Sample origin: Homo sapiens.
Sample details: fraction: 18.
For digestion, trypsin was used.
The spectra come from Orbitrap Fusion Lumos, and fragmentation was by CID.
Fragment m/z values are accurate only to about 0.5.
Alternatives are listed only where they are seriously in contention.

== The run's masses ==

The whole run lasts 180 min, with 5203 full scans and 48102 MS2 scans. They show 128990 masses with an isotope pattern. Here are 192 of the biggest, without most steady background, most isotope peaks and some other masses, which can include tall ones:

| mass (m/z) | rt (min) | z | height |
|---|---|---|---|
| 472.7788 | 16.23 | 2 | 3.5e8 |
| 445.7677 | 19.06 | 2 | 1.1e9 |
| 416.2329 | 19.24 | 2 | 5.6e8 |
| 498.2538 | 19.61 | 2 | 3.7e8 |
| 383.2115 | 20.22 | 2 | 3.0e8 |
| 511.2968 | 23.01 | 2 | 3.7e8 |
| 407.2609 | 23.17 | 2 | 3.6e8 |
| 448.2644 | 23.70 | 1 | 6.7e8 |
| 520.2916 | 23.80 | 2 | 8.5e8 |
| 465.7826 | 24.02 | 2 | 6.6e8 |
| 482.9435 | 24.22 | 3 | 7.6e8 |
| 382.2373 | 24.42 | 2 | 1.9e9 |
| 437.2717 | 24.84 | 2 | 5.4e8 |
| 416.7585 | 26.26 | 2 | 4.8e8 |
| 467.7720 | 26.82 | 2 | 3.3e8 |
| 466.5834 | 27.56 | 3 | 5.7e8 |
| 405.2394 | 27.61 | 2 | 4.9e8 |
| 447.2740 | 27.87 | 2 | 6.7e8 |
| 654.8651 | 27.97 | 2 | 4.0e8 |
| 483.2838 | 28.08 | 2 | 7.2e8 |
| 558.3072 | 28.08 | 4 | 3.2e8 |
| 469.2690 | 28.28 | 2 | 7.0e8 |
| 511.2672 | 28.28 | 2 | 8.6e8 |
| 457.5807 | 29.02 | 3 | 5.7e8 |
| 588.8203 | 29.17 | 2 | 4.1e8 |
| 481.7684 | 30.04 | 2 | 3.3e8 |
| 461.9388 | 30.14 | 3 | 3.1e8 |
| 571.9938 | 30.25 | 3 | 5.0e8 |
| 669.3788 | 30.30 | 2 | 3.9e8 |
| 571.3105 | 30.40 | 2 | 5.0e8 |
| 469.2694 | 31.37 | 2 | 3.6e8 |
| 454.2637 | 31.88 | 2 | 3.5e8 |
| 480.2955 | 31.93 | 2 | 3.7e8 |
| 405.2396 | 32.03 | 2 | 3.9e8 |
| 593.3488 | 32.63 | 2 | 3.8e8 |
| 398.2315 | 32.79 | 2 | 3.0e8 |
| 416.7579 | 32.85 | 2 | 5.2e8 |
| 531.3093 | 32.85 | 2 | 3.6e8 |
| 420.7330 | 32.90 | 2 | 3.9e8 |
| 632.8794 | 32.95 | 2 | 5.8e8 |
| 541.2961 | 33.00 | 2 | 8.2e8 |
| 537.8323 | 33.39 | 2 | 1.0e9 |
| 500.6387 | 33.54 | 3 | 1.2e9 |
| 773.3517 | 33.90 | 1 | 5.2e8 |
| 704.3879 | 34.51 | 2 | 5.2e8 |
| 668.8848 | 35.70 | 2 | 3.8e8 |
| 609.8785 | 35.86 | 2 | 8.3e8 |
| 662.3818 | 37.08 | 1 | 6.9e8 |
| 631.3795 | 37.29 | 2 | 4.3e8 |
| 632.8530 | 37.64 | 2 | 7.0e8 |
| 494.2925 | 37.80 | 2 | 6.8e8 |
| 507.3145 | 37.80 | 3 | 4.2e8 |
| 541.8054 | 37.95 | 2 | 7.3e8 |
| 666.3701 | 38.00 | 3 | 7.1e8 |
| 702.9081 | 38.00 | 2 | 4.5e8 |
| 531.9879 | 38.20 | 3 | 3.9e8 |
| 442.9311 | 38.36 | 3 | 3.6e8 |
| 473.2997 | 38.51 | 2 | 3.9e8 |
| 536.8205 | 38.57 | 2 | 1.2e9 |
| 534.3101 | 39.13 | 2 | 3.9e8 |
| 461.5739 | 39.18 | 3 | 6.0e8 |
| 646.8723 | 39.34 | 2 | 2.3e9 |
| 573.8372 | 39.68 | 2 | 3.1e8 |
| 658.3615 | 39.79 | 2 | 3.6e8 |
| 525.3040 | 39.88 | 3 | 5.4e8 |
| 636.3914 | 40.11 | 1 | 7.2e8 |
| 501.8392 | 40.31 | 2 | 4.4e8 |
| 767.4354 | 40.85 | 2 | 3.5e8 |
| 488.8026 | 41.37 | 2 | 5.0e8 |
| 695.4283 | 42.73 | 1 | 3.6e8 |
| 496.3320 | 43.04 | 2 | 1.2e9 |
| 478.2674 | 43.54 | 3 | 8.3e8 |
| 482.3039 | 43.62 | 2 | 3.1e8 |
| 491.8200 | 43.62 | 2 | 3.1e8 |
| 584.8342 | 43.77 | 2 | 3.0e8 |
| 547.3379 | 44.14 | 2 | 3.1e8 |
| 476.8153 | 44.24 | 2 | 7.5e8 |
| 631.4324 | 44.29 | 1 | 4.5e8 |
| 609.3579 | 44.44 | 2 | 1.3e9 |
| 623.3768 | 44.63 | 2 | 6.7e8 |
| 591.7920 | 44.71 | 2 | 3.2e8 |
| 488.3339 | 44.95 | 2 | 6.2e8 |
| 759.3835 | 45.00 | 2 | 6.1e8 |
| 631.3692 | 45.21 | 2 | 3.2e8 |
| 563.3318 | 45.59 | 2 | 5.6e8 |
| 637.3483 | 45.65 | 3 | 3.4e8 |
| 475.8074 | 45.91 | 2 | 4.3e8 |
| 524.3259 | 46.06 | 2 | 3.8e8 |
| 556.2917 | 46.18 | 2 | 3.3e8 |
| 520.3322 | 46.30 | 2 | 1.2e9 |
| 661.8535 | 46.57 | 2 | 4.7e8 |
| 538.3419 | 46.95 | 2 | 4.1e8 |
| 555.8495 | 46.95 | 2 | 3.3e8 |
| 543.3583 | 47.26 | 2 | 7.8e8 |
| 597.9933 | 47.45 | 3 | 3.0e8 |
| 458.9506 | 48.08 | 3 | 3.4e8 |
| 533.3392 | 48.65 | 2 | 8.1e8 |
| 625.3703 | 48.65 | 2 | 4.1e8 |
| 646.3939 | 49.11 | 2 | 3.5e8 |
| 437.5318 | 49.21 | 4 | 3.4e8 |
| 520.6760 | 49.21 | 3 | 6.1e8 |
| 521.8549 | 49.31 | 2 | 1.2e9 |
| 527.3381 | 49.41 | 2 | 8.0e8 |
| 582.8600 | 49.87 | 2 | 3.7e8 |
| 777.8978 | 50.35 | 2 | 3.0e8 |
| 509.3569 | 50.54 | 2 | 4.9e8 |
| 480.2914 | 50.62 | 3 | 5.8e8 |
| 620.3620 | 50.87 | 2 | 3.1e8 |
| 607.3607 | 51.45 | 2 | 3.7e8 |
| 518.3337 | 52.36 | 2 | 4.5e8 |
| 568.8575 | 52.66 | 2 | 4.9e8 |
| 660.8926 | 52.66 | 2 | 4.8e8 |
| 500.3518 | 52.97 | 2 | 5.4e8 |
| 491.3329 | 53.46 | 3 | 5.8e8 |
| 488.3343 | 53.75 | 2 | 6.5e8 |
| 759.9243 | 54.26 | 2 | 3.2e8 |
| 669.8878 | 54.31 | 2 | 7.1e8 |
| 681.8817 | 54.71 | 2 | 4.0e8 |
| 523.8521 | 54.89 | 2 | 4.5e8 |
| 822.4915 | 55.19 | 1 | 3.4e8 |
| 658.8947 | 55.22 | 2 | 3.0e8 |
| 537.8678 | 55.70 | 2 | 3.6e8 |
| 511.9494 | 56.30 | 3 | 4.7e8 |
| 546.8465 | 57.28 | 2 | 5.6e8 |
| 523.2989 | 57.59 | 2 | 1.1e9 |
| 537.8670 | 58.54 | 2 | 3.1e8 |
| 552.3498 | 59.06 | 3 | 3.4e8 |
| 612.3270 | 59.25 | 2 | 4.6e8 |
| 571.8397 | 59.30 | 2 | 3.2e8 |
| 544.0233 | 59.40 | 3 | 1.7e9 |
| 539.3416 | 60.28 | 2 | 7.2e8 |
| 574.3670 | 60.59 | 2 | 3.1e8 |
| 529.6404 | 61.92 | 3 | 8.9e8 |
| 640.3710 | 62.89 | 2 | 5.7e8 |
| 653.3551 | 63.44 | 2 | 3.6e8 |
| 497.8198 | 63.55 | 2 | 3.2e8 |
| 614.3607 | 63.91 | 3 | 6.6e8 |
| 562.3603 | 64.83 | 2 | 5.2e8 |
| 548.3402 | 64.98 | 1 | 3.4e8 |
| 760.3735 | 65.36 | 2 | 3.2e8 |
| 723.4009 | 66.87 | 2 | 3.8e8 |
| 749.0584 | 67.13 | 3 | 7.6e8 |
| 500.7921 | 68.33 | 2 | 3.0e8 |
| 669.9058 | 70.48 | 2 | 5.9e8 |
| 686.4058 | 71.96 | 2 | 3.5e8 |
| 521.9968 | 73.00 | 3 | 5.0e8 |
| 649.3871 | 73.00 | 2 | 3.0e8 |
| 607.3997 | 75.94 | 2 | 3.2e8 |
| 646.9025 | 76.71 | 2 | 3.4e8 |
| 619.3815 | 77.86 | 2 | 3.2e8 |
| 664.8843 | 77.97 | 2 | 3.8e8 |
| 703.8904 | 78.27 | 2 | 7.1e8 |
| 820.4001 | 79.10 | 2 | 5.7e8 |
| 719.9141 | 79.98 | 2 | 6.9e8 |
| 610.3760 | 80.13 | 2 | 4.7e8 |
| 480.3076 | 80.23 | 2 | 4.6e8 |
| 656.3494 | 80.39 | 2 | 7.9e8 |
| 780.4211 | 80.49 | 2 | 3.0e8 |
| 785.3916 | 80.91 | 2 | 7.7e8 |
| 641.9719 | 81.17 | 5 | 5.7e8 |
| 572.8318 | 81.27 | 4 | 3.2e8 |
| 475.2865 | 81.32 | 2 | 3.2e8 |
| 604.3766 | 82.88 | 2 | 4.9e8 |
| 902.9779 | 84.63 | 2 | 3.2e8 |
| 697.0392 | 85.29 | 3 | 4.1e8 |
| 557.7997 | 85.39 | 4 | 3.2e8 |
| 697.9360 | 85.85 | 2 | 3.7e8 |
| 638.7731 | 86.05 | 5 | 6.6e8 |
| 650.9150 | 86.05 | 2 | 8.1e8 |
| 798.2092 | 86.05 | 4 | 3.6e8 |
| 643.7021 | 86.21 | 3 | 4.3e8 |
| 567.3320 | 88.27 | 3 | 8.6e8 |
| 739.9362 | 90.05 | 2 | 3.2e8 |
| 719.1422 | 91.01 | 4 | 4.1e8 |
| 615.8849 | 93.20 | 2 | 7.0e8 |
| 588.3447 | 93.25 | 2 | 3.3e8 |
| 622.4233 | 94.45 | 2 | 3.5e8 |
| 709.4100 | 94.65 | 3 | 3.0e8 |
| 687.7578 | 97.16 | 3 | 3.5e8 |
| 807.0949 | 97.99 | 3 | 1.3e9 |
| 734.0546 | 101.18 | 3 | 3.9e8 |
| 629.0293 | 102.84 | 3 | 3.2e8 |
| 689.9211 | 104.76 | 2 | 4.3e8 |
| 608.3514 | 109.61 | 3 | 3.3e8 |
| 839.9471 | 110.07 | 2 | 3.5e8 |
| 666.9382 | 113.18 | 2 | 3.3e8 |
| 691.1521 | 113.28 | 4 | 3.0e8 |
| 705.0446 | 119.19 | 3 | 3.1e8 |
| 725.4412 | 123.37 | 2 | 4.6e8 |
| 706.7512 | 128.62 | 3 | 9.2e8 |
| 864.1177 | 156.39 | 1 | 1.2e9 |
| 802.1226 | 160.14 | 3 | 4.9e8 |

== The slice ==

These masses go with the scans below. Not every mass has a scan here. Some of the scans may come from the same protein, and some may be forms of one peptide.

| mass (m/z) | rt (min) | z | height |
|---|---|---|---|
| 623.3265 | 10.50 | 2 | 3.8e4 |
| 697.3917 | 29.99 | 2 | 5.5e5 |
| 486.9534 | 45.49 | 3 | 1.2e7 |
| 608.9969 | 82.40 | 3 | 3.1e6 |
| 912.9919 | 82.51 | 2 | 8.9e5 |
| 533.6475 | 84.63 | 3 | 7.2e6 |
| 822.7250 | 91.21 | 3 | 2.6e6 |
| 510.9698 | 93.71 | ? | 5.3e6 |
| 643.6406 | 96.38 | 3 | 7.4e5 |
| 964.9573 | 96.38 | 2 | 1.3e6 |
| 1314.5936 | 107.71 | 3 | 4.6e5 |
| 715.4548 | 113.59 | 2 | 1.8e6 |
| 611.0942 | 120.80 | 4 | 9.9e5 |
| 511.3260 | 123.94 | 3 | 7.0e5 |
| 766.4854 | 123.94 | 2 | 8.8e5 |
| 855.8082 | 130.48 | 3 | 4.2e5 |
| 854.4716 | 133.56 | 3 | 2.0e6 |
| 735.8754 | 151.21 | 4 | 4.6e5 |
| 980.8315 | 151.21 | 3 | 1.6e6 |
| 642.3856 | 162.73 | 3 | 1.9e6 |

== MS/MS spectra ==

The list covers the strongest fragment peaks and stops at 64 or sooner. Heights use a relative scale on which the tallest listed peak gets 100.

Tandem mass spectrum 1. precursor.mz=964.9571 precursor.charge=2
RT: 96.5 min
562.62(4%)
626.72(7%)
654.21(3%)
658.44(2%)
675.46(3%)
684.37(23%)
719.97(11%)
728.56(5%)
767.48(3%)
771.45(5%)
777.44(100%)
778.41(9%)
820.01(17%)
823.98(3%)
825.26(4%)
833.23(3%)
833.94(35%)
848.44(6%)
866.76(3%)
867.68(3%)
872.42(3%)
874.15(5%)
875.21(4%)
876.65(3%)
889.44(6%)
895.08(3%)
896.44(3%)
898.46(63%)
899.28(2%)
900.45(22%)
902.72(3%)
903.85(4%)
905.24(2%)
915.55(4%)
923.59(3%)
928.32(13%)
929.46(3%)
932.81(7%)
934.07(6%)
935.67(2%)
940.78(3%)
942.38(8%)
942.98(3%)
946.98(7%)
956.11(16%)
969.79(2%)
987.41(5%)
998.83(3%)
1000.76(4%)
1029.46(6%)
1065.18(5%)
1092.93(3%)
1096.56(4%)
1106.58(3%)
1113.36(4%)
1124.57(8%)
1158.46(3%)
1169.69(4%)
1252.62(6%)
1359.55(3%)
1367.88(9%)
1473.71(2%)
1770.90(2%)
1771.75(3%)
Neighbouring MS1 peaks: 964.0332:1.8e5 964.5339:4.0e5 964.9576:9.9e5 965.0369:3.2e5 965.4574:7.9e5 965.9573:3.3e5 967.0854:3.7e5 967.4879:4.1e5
Assignments:
658.44 b3
684.37 b9++
719.97 b10++
771.45 b4
777.44 b11++
833.94 b12++
872.42 a5
898.46 b13++
900.45 b5
942.38 y8
956.11 p-H2O++
987.41 b6
1029.46 y9
1096.56 a7
1106.58 b7-H2O
1124.57 b7
1158.46 y10
1252.62 b8
Peptide candidates:
1. [TMT6plex]-IEWLESHQDADIED: confident, 99%

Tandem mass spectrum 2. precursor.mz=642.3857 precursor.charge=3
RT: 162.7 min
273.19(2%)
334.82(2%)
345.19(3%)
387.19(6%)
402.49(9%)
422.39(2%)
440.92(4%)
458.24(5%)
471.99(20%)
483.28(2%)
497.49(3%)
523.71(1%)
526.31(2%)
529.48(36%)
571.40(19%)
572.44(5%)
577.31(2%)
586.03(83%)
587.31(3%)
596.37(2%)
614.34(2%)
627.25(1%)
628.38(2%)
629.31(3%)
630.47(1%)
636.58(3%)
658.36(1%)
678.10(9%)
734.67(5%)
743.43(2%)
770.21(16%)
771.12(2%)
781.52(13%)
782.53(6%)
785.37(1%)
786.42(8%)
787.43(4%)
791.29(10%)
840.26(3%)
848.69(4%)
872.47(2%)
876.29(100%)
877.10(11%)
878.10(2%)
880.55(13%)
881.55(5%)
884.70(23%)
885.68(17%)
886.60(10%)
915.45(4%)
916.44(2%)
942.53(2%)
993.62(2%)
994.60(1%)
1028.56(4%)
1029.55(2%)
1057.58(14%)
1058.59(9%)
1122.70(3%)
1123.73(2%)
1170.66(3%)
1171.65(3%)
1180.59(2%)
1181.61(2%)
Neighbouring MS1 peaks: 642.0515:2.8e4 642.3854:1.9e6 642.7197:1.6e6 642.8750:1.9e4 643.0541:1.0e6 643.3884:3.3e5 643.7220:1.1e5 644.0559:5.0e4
Assignments:
345.19 b1
387.19 y3
402.49 y6++
458.24 b2
497.49 b7++
526.31 y4-NH3
571.40 b3
572.44 b3 iso1
629.31 y10++
678.10 y11++
734.67 y12++
770.21 b11++
781.52 b5
782.53 b5 iso1
786.42 y6-NH3
787.43 y6-NH3 iso1
791.29 y13++
876.29 b13++
880.55 b6
881.55 b6 iso1
915.45 y7-NH3
916.44 y7-NH3 iso1
993.62 b7
994.60 b7 iso1
1028.56 y8-NH3
1029.55 y8-NH3 iso1
1122.70 b8
1123.73 b8 iso1
Peptide candidates:
1. [TMT6plex]-DIIPLVLEFLRPDR: confident, 99%

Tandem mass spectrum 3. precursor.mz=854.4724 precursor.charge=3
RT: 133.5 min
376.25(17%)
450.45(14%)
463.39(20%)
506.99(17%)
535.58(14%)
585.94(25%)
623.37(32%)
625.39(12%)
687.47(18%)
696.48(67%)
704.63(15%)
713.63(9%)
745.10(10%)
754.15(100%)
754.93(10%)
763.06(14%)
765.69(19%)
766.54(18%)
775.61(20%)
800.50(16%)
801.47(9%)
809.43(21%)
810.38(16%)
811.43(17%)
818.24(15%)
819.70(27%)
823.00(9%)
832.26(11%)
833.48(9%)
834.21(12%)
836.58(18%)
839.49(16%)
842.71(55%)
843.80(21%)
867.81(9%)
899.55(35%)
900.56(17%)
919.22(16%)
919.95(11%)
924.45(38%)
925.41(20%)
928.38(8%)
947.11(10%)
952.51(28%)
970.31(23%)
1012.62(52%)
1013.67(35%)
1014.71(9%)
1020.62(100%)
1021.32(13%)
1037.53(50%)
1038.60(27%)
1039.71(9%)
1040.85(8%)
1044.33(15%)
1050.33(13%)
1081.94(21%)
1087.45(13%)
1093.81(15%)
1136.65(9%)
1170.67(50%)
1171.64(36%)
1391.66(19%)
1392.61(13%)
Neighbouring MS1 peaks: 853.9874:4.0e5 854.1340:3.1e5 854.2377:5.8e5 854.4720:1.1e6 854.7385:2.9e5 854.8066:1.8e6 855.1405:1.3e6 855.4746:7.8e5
Assignments:
376.25 y1
463.39 y2
585.94 b9++
623.37 y3
625.39 b10-H2O++
687.47 b4 or y10-H2O++
696.48 y10++
704.63 b12-H2O++
713.63 b12++
754.15 b13-H2O++
763.06 b13++
775.61 y12++
800.50 b5
801.47 b5 iso1
809.43 y4
819.70 b14++
832.26 y13++
899.55 b6
900.56 b6 iso1
924.45 y5
925.41 y5 iso1
970.31 b16++
1012.62 b7
1013.67 b7 iso1
1037.53 y6
1038.60 y6 iso1
1050.33 b17++
1093.81 b18++
1136.65 y7
1170.67 b9
1171.64 b9 iso1
1391.66 y10
1392.61 y10 iso1
Peptide candidates:
1. [TMT6plex]-ISEQIVIGTPGTVLDWC[Carbamidomethyl]SK[TMT6plex]: confident, 99%

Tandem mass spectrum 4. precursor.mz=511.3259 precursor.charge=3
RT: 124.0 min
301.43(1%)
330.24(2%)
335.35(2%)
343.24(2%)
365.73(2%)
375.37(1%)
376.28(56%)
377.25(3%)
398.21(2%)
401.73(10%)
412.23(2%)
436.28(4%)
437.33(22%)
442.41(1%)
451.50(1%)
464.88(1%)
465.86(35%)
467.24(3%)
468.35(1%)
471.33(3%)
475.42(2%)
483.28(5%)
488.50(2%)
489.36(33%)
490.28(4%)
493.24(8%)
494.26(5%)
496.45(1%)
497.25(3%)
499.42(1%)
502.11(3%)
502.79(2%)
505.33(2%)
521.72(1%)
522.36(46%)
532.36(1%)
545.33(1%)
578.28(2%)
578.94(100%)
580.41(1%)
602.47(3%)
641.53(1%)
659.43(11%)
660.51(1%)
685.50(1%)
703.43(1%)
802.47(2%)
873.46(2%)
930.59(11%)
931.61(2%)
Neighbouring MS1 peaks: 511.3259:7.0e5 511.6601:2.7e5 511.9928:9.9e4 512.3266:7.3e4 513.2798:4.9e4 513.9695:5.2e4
Assignments:
376.28 y1
377.25 y1 iso1
401.73 b6++
437.33 b7++
465.86 b8++
471.33 y2-H2O
489.36 y2
490.28 y2 iso1
505.33 p-H2O+++
522.36 b9++
578.94 b10++
602.47 y3
659.43 y4
660.51 y4 iso1
930.59 b8
931.61 b8 iso1
Peptide candidates:
1. [TMT6plex]-MAISAVAGILK[TMT6plex]: confident, 99%

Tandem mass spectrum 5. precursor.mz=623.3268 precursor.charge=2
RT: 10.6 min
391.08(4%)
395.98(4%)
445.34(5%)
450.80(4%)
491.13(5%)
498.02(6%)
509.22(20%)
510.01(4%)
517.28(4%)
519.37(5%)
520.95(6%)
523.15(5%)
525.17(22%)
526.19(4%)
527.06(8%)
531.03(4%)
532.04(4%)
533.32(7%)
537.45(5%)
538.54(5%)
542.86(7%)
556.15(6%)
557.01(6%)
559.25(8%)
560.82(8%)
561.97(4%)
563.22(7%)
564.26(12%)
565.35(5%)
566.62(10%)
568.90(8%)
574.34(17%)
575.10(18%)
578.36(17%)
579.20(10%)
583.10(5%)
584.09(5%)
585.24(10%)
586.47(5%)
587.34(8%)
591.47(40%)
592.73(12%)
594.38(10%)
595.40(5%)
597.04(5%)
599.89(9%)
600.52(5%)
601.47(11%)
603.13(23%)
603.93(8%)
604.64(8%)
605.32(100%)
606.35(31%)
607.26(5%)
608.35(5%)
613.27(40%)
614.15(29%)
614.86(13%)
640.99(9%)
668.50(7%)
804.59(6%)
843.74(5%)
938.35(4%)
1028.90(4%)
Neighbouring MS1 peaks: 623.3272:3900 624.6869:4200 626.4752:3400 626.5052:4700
Assignments: none
Peptide candidates: none found

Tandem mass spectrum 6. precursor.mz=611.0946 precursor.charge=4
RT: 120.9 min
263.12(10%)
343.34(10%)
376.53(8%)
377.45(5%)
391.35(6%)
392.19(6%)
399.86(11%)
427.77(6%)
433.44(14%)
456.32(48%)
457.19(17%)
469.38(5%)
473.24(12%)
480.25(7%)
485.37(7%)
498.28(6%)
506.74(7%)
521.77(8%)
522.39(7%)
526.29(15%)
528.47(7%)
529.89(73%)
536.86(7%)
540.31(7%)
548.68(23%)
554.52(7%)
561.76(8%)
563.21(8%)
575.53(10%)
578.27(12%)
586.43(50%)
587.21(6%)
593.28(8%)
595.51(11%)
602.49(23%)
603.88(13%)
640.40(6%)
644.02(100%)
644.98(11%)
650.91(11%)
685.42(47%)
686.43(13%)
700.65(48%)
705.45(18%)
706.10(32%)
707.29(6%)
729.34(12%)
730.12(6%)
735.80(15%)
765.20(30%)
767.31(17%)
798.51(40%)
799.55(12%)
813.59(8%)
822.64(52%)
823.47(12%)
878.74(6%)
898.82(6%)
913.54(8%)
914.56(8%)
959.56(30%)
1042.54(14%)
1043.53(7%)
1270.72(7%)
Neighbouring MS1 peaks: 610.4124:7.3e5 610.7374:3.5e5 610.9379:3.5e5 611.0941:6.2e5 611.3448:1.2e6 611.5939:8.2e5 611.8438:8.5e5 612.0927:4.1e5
Assignments:
343.34 b5++
376.53 y1
391.35 y9+++
399.86 b6++
427.77 y6++
456.32 y7++
485.37 b3
529.89 y8++
548.68 y13+++
578.27 b9++
586.43 y9++ or y14+++
644.02 y10++
685.42 b5
686.43 b5 iso1
700.65 y11++
765.20 y12++
798.51 b6
799.55 b6 iso1
813.59 y13-H2O++
822.64 y13++
898.82 b15++
913.54 b7
914.56 y15++
1042.54 b8
1043.53 b8 iso1
1270.72 b10
Peptide candidates:
1. [TMT6plex]-AALEAIDELDLFGAHGGRK[TMT6plex]: confident, 99%

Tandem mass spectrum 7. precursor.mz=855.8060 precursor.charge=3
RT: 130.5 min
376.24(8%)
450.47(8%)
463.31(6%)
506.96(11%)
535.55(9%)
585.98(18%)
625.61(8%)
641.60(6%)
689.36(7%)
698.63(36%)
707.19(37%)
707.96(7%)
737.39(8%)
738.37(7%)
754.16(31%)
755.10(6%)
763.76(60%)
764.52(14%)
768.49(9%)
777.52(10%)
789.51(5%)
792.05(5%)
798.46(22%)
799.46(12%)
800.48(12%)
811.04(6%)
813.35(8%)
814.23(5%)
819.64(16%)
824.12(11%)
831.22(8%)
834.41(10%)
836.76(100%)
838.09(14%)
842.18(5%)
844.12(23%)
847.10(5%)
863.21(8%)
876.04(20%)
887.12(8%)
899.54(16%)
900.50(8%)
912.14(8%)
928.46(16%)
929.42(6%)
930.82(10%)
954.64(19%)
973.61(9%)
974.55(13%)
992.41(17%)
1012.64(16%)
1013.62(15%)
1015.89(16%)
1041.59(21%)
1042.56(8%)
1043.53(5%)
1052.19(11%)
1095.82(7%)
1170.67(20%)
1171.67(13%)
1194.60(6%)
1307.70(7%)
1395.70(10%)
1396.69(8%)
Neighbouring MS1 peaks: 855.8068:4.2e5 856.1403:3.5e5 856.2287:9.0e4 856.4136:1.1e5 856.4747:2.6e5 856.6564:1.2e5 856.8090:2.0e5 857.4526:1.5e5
Against scan 3, the neutral mass is about 4.00 Da heavier. Shared peaks include that scan's b6, b7, b9, b9++, b14++, y1 and y2. Moved by the same mass, divided by the ion's charge: that scan's b17++ to 1052.19, b18++ to 1095.82, y4 to 813.35, y5 to 928.46, y6 to 1041.59.
Assignments:
376.24 y1
450.47 b6++
463.31 y2
506.96 b7++
585.98 b9++
625.61 b10-H2O++
689.36 y10-H2O++
698.63 y10++
754.16 b13-H2O++
768.49 y12-H2O++
777.52 y12++
813.35 y4
814.23 y4 iso1
819.64 b14++
834.41 y13++
899.54 b6
900.50 b6 iso1
928.46 y5
929.42 y5 iso1
1012.64 b7
1041.59 y6
1042.56 y6 iso1
1052.19 b17++
1095.82 b18++
1170.67 b9
1171.67 b9 iso1
1307.70 b11-NH3
1395.70 y10
1396.69 y10 iso1
Peptide candidates:
1. [TMT6plex]-ISEQIVIGTPGTVLDW[Trp->Kynurenin]C[Carbamidomethyl]SK[TMT6plex]: probable, 90%

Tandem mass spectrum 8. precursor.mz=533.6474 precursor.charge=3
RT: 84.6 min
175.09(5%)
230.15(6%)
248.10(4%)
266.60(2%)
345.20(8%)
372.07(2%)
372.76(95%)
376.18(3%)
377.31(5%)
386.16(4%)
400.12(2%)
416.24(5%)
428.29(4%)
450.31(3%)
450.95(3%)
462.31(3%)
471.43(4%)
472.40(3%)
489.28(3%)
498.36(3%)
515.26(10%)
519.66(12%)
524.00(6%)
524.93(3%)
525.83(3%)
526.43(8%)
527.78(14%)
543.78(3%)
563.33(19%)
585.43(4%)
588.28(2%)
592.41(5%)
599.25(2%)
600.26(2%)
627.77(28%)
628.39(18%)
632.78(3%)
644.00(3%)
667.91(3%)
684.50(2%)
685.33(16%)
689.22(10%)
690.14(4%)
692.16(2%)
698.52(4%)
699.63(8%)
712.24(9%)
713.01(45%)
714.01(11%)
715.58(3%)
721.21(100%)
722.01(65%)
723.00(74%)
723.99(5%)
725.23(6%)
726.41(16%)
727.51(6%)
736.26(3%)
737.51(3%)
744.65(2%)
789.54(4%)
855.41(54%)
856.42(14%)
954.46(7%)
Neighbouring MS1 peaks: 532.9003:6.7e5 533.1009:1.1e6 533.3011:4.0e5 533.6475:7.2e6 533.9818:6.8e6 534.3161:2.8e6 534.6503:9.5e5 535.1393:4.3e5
Assignments:
175.09 y1
345.20 b1
372.76 y4++
416.24 b2
527.78 p-H2O+++
563.33 b3
592.41 y7++
627.77 y8++
713.01 b8++
726.41 b4
744.65 y4
855.41 b5
856.42 b5 iso1
954.46 b6
Peptide candidates:
1. [TMT6plex]-DAFYEVLK[TMT6plex]R: confident, 99%

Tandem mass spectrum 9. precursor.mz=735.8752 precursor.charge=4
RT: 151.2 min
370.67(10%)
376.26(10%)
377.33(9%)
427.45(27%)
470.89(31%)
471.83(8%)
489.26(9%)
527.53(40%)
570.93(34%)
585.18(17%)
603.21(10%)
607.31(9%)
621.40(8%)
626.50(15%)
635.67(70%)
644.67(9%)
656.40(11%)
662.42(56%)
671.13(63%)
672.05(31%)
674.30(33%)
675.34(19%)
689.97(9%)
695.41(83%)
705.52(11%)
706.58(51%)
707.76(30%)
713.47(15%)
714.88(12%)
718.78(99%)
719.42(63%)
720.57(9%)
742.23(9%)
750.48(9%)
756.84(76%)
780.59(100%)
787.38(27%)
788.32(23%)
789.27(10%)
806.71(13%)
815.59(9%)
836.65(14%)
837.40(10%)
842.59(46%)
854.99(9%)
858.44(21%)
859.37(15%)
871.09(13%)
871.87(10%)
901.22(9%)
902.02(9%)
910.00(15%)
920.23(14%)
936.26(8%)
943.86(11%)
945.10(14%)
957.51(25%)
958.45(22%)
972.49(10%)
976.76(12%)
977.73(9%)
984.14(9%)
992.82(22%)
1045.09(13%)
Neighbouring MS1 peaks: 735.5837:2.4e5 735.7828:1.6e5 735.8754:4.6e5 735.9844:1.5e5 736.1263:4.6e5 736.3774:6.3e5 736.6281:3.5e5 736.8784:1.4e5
Assignments:
376.26 y1
470.89 y6++
489.26 y2
527.53 y7++
570.93 y8++
585.18 b5-H2O
603.21 b5
626.50 y3
635.67 y9++
662.42 y16+++
671.13 y10++
674.30 b6
695.41 y17+++
706.58 y11++
718.78 y18+++
742.23 y12++
787.38 b7
806.71 y13++
858.44 b8
901.22 b17++
957.51 b9
992.82 y16++
Peptide candidates:
1. [Acetyl]-ATDSWALAVDEQEAAAESLSNLHLK[TMT6plex]: confident, 99%

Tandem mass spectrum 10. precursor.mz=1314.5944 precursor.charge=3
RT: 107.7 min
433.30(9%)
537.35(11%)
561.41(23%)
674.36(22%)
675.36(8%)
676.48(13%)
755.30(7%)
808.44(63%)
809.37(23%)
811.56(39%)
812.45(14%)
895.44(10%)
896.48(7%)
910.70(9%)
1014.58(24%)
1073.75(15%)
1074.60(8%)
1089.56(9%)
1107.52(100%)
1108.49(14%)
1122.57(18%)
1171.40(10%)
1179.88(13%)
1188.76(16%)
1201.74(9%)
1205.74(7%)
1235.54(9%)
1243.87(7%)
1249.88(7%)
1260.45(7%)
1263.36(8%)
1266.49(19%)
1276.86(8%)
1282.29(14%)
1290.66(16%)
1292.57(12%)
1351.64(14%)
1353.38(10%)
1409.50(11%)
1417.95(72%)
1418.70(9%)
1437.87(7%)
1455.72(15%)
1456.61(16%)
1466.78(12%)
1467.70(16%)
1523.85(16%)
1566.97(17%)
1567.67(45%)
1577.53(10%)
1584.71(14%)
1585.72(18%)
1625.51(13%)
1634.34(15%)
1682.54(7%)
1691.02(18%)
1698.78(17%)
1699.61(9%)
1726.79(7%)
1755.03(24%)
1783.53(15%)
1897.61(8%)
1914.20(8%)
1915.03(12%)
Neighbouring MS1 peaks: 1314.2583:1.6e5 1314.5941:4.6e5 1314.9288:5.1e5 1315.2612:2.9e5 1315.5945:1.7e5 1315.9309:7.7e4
Assignments:
433.30 y2
537.35 a3 or y7++
561.41 y3
674.36 y4
808.44 b5
809.37 b5 iso1
811.56 y5
812.45 y5 iso1
895.44 b6
896.48 b6 iso1
910.70 y6
1073.75 y7
1074.60 y7 iso1
1089.56 b8-H2O
1107.52 b8
1108.49 b8 iso1
1188.76 y8
1243.87 y19++
1292.57 b10
1351.64 y9
1417.95 y22++
1455.72 b11
1456.61 b11 iso1
1466.78 y10
1523.85 y24++
1567.67 y25++ or b12-NH3
1584.71 b12
1634.34 b26++
1691.02 b27++
1698.78 b13
1699.61 b13 iso1
1726.79 y12
1755.03 b28++
1783.53 b29++
Peptide candidates:
1. [TMT6plex]-FTSQDSPDGQYENSEGGWMEDYDYVHLQGK[TMT6plex] with an M+1 precursor: probable, 95%

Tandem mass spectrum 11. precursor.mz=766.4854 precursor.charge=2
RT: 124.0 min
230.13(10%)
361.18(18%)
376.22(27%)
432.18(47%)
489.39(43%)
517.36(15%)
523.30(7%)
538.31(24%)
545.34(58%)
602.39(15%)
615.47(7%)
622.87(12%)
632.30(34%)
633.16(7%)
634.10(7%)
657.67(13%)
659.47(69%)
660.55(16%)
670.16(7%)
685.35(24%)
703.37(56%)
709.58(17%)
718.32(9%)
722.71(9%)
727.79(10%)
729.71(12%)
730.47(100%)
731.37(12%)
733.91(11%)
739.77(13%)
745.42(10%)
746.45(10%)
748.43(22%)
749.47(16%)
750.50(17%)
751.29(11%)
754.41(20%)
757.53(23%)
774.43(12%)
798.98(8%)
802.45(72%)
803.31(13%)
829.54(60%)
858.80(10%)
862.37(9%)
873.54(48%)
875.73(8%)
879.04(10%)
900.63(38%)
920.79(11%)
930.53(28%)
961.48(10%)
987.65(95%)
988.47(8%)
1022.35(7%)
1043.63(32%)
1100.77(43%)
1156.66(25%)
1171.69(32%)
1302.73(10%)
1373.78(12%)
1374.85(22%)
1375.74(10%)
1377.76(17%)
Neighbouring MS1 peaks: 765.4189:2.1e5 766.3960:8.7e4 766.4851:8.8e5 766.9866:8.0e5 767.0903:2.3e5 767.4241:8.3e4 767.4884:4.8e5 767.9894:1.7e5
Same neutral mass as scan 4, in a different charge state and at about the same time. The peaks in common include that scan's b8, y1, y2, y3 and y4.
Assignments:
361.18 b1
376.22 y1
432.18 b2
489.39 y2
517.36 a3
545.34 b3
602.39 y3
615.47 b4-NH3
632.30 b4
633.16 b4 iso1
659.47 y4
660.55 y4 iso1
685.35 b5-H2O
703.37 b5
730.47 y5
731.37 y5 iso1
757.53 p-H2O++
774.43 a6
802.45 b6
803.31 b6 iso1
829.54 y6
873.54 b7
900.63 y7
930.53 b8
987.65 y8
988.47 y8 iso1
1043.63 b9
1100.77 y9
1156.66 b10
1171.69 y10
Peptide candidates:
1. [TMT6plex]-MAISAVAGILK[TMT6plex]: confident, 99%

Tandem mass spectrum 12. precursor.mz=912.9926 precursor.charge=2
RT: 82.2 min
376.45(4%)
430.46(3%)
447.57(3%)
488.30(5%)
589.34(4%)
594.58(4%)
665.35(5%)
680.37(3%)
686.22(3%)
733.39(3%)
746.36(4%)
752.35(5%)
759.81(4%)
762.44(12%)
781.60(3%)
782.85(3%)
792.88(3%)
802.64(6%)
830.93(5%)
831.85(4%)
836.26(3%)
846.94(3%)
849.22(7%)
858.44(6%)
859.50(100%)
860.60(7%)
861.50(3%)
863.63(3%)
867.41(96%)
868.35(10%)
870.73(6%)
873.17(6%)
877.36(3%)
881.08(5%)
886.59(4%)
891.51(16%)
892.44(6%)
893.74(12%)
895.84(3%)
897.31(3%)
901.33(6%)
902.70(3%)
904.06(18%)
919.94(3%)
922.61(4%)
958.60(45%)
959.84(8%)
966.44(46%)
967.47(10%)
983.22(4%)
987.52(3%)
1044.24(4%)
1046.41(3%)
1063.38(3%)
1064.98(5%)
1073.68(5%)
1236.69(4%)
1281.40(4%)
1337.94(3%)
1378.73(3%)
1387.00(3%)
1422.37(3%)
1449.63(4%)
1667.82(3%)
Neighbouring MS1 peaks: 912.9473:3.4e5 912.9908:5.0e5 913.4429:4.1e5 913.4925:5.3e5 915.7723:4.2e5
Assignments:
488.30 b2
589.34 b3
665.35 y4
752.35 b4
762.44 y5
859.50 y6
860.60 y6 iso1
867.41 b5
868.35 b5 iso1
904.06 p-H2O++
958.60 y7
966.44 b6
967.47 b6 iso1
1063.38 b7
1073.68 y8
1236.69 y9
1378.73 b10
1449.63 b11
Peptide candidates:
1. [TMT6plex]-EETYDVPPAFAK[TMT6plex]: confident, 99%

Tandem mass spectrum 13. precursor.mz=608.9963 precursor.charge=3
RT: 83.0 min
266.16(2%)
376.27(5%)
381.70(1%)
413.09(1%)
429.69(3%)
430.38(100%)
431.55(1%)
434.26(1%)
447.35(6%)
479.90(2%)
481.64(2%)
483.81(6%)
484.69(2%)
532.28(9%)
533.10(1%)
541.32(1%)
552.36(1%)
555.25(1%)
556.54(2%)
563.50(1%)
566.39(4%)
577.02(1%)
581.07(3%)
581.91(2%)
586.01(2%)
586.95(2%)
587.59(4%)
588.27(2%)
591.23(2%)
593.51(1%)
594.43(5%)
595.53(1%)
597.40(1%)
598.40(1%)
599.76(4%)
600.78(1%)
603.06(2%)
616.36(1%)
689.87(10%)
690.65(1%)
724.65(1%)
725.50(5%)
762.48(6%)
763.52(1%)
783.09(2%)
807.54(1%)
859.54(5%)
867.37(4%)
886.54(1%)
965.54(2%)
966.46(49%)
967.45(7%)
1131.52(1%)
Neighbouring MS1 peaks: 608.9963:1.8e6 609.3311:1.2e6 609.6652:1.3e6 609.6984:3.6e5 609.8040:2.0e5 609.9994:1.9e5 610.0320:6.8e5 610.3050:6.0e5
Same neutral mass as scan 12, in a different charge state. Shared peaks include that scan's b5, b6, y5 and y6.
Assignments:
376.27 y1
430.38 y6++
447.35 y2
483.81 b6++
532.28 b7++
581.07 b8++
594.43 y3
595.53 y3 iso1
603.06 p-H2O+++
689.87 b10++
762.48 y5
763.52 y5 iso1
859.54 y6
867.37 b5
966.46 b6
967.45 b6 iso1
Peptide candidates:
1. [TMT6plex]-EETYDVPPAFAK[TMT6plex]: confident, 99%

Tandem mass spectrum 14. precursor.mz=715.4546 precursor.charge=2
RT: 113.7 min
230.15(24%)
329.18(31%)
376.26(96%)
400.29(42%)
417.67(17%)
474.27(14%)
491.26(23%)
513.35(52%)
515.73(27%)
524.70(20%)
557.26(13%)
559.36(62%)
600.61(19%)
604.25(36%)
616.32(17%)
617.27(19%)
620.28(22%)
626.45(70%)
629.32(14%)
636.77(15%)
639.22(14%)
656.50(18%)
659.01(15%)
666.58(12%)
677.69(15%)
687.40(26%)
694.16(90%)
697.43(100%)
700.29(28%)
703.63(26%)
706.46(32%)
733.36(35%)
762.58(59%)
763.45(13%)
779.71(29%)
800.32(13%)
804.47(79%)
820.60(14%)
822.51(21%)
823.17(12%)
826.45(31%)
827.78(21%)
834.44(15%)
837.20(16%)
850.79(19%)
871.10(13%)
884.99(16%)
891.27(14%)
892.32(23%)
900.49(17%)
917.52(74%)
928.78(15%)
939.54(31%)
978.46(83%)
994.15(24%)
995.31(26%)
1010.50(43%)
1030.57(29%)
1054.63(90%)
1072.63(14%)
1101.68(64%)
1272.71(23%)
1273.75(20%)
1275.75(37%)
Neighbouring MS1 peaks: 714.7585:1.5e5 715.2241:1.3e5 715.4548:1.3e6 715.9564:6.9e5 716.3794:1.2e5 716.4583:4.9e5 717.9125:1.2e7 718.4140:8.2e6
Assignments:
329.18 b1
376.26 y1
400.29 b2
474.27 y2-NH3
491.26 y2
513.35 b3
515.73 y7++
604.25 y3
626.45 b4
697.43 b5
706.46 p-H2O++
733.36 y4
804.47 y5
826.45 b6
900.49 y6-NH3
917.52 y6
939.54 b7
1030.57 y7
1054.63 b8
1101.68 y8
Peptide candidates:
1. [TMT6plex]-VAILAELDK[TMT6plex]: confident, 99%

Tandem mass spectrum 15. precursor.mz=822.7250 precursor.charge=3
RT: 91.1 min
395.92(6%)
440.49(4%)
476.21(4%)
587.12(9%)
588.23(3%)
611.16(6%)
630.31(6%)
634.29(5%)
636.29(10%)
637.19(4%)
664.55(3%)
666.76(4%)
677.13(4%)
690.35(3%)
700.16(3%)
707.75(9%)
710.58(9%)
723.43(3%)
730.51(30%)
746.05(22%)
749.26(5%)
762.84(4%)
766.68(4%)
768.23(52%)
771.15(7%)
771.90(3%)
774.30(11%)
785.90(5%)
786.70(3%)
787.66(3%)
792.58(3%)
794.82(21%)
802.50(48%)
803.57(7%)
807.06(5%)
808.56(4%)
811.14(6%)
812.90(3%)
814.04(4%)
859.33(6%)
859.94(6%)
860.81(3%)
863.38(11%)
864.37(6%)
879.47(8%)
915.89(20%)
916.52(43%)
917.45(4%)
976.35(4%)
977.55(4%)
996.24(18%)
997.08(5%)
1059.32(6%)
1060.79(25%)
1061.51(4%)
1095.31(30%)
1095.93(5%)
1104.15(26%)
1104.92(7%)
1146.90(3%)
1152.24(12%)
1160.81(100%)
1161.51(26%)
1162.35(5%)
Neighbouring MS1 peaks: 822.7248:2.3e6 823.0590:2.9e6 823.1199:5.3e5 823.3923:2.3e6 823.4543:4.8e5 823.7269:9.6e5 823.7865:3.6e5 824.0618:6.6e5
Assignments:
476.21 y4
587.12 b9++
634.29 b4
636.29 y5
637.19 y5 iso1
710.58 b11++
746.05 b12++
749.26 y6
802.50 b13++
863.38 y7
864.37 y7 iso1
915.89 b15++
976.35 y8
996.24 b16++
1060.79 b17++
1095.31 b18-H2O++
1104.15 b18++
1160.81 b19++
Peptide candidates:
1. [TMT6plex]-GEMSRPGEVC[Carbamidomethyl]SALNLC[Carbamidomethyl]ESLQ: confident, 99%

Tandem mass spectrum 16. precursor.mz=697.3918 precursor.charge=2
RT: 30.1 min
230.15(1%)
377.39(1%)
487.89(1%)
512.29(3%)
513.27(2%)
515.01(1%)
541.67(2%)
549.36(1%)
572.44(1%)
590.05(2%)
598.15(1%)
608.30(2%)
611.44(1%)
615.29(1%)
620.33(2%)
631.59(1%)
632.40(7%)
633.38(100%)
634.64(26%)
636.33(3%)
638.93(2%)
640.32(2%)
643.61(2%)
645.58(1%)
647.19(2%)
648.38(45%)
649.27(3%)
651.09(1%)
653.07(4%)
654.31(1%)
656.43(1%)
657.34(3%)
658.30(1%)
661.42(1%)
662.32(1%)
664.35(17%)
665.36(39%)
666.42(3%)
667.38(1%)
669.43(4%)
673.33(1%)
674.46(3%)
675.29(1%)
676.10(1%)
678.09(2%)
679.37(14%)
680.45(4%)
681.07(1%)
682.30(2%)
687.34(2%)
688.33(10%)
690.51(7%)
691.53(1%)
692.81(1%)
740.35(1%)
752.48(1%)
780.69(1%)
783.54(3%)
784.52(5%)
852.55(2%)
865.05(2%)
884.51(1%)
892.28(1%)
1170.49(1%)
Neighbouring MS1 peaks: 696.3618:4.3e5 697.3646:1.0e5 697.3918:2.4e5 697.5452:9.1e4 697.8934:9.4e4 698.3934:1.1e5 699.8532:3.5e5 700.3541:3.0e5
Assignments: none
Peptide candidates: no peptide assigned

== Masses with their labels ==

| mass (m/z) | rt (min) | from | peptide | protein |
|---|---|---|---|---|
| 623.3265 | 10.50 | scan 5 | no label | - |
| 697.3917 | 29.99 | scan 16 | no label | - |
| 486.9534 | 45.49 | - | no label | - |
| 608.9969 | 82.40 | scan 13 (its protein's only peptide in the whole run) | [TMT6plex]-EETYDVPPAFAK[TMT6plex] | BCAR1 (rests on one peptide) |
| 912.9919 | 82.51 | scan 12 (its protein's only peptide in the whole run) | [TMT6plex]-EETYDVPPAFAK[TMT6plex] | BCAR1 (rests on one peptide) |
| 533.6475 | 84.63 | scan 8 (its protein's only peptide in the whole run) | [TMT6plex]-DAFYEVLK[TMT6plex]R | FAM83G (rests on one peptide) |
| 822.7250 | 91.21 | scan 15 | [TMT6plex]-GEMSRPGEVC[Carbamidomethyl]SALNLC[Carbamidomethyl]ESLQ | PSAP |
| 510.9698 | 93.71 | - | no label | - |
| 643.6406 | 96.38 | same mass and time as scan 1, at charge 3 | [TMT6plex]-IEWLESHQDADIED | HSPA5 |
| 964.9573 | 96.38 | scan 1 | [TMT6plex]-IEWLESHQDADIED | HSPA5 |
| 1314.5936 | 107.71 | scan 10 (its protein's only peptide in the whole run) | [TMT6plex]-FTSQDSPDGQYENSEGGWMEDYDYVHLQGK[TMT6plex] with an M+1 precursor | BCAR1 (rests on one peptide) |
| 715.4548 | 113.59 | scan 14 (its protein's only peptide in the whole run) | [TMT6plex]-VAILAELDK[TMT6plex] | INIP (rests on one peptide) |
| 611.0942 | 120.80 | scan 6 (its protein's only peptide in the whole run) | [TMT6plex]-AALEAIDELDLFGAHGGRK[TMT6plex] | PHKA2 (rests on one peptide) |
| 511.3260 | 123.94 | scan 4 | [TMT6plex]-MAISAVAGILK[TMT6plex] | PSME4 |
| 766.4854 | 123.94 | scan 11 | [TMT6plex]-MAISAVAGILK[TMT6plex] | PSME4 |
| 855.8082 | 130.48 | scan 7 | [TMT6plex]-ISEQIVIGTPGTVLDW[Trp->Kynurenin]C[Carbamidomethyl]SK[TMT6plex] | DDX19B (or a close relative) |
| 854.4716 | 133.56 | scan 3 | [TMT6plex]-ISEQIVIGTPGTVLDWC[Carbamidomethyl]SK[TMT6plex] | DDX19B (or a close relative) |
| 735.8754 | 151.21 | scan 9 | [Acetyl]-ATDSWALAVDEQEAAAESLSNLHLK[TMT6plex] | DDX19B |
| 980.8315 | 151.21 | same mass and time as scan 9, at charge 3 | [Acetyl]-ATDSWALAVDEQEAAAESLSNLHLK[TMT6plex] | DDX19B |
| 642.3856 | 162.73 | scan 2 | [TMT6plex]-DIIPLVLEFLRPDR | PSME4 |

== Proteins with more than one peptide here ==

- Scans 2, 4 and 11: 2 peptides of Proteasome activator complex subunit 4 (PSME4, Q14997). These scans cover residues 1003-1016 and 1203-1213 of its 1843 residues.
- Scans 3, 7 and 9: 2 peptides of ATP-dependent RNA helicase DDX19B (DDX19B, Q9UMR2). These scans cover residues 2-26 and 209-227 of its 479 residues. 1 of the peptides could also come from a close relative.
- Scans 10, 12 and 13: 2 peptides of Breast cancer anti-estrogen resistance protein 1 (BCAR1, P56945). These scans cover residues 324-335 and 643-672 of its 870 residues.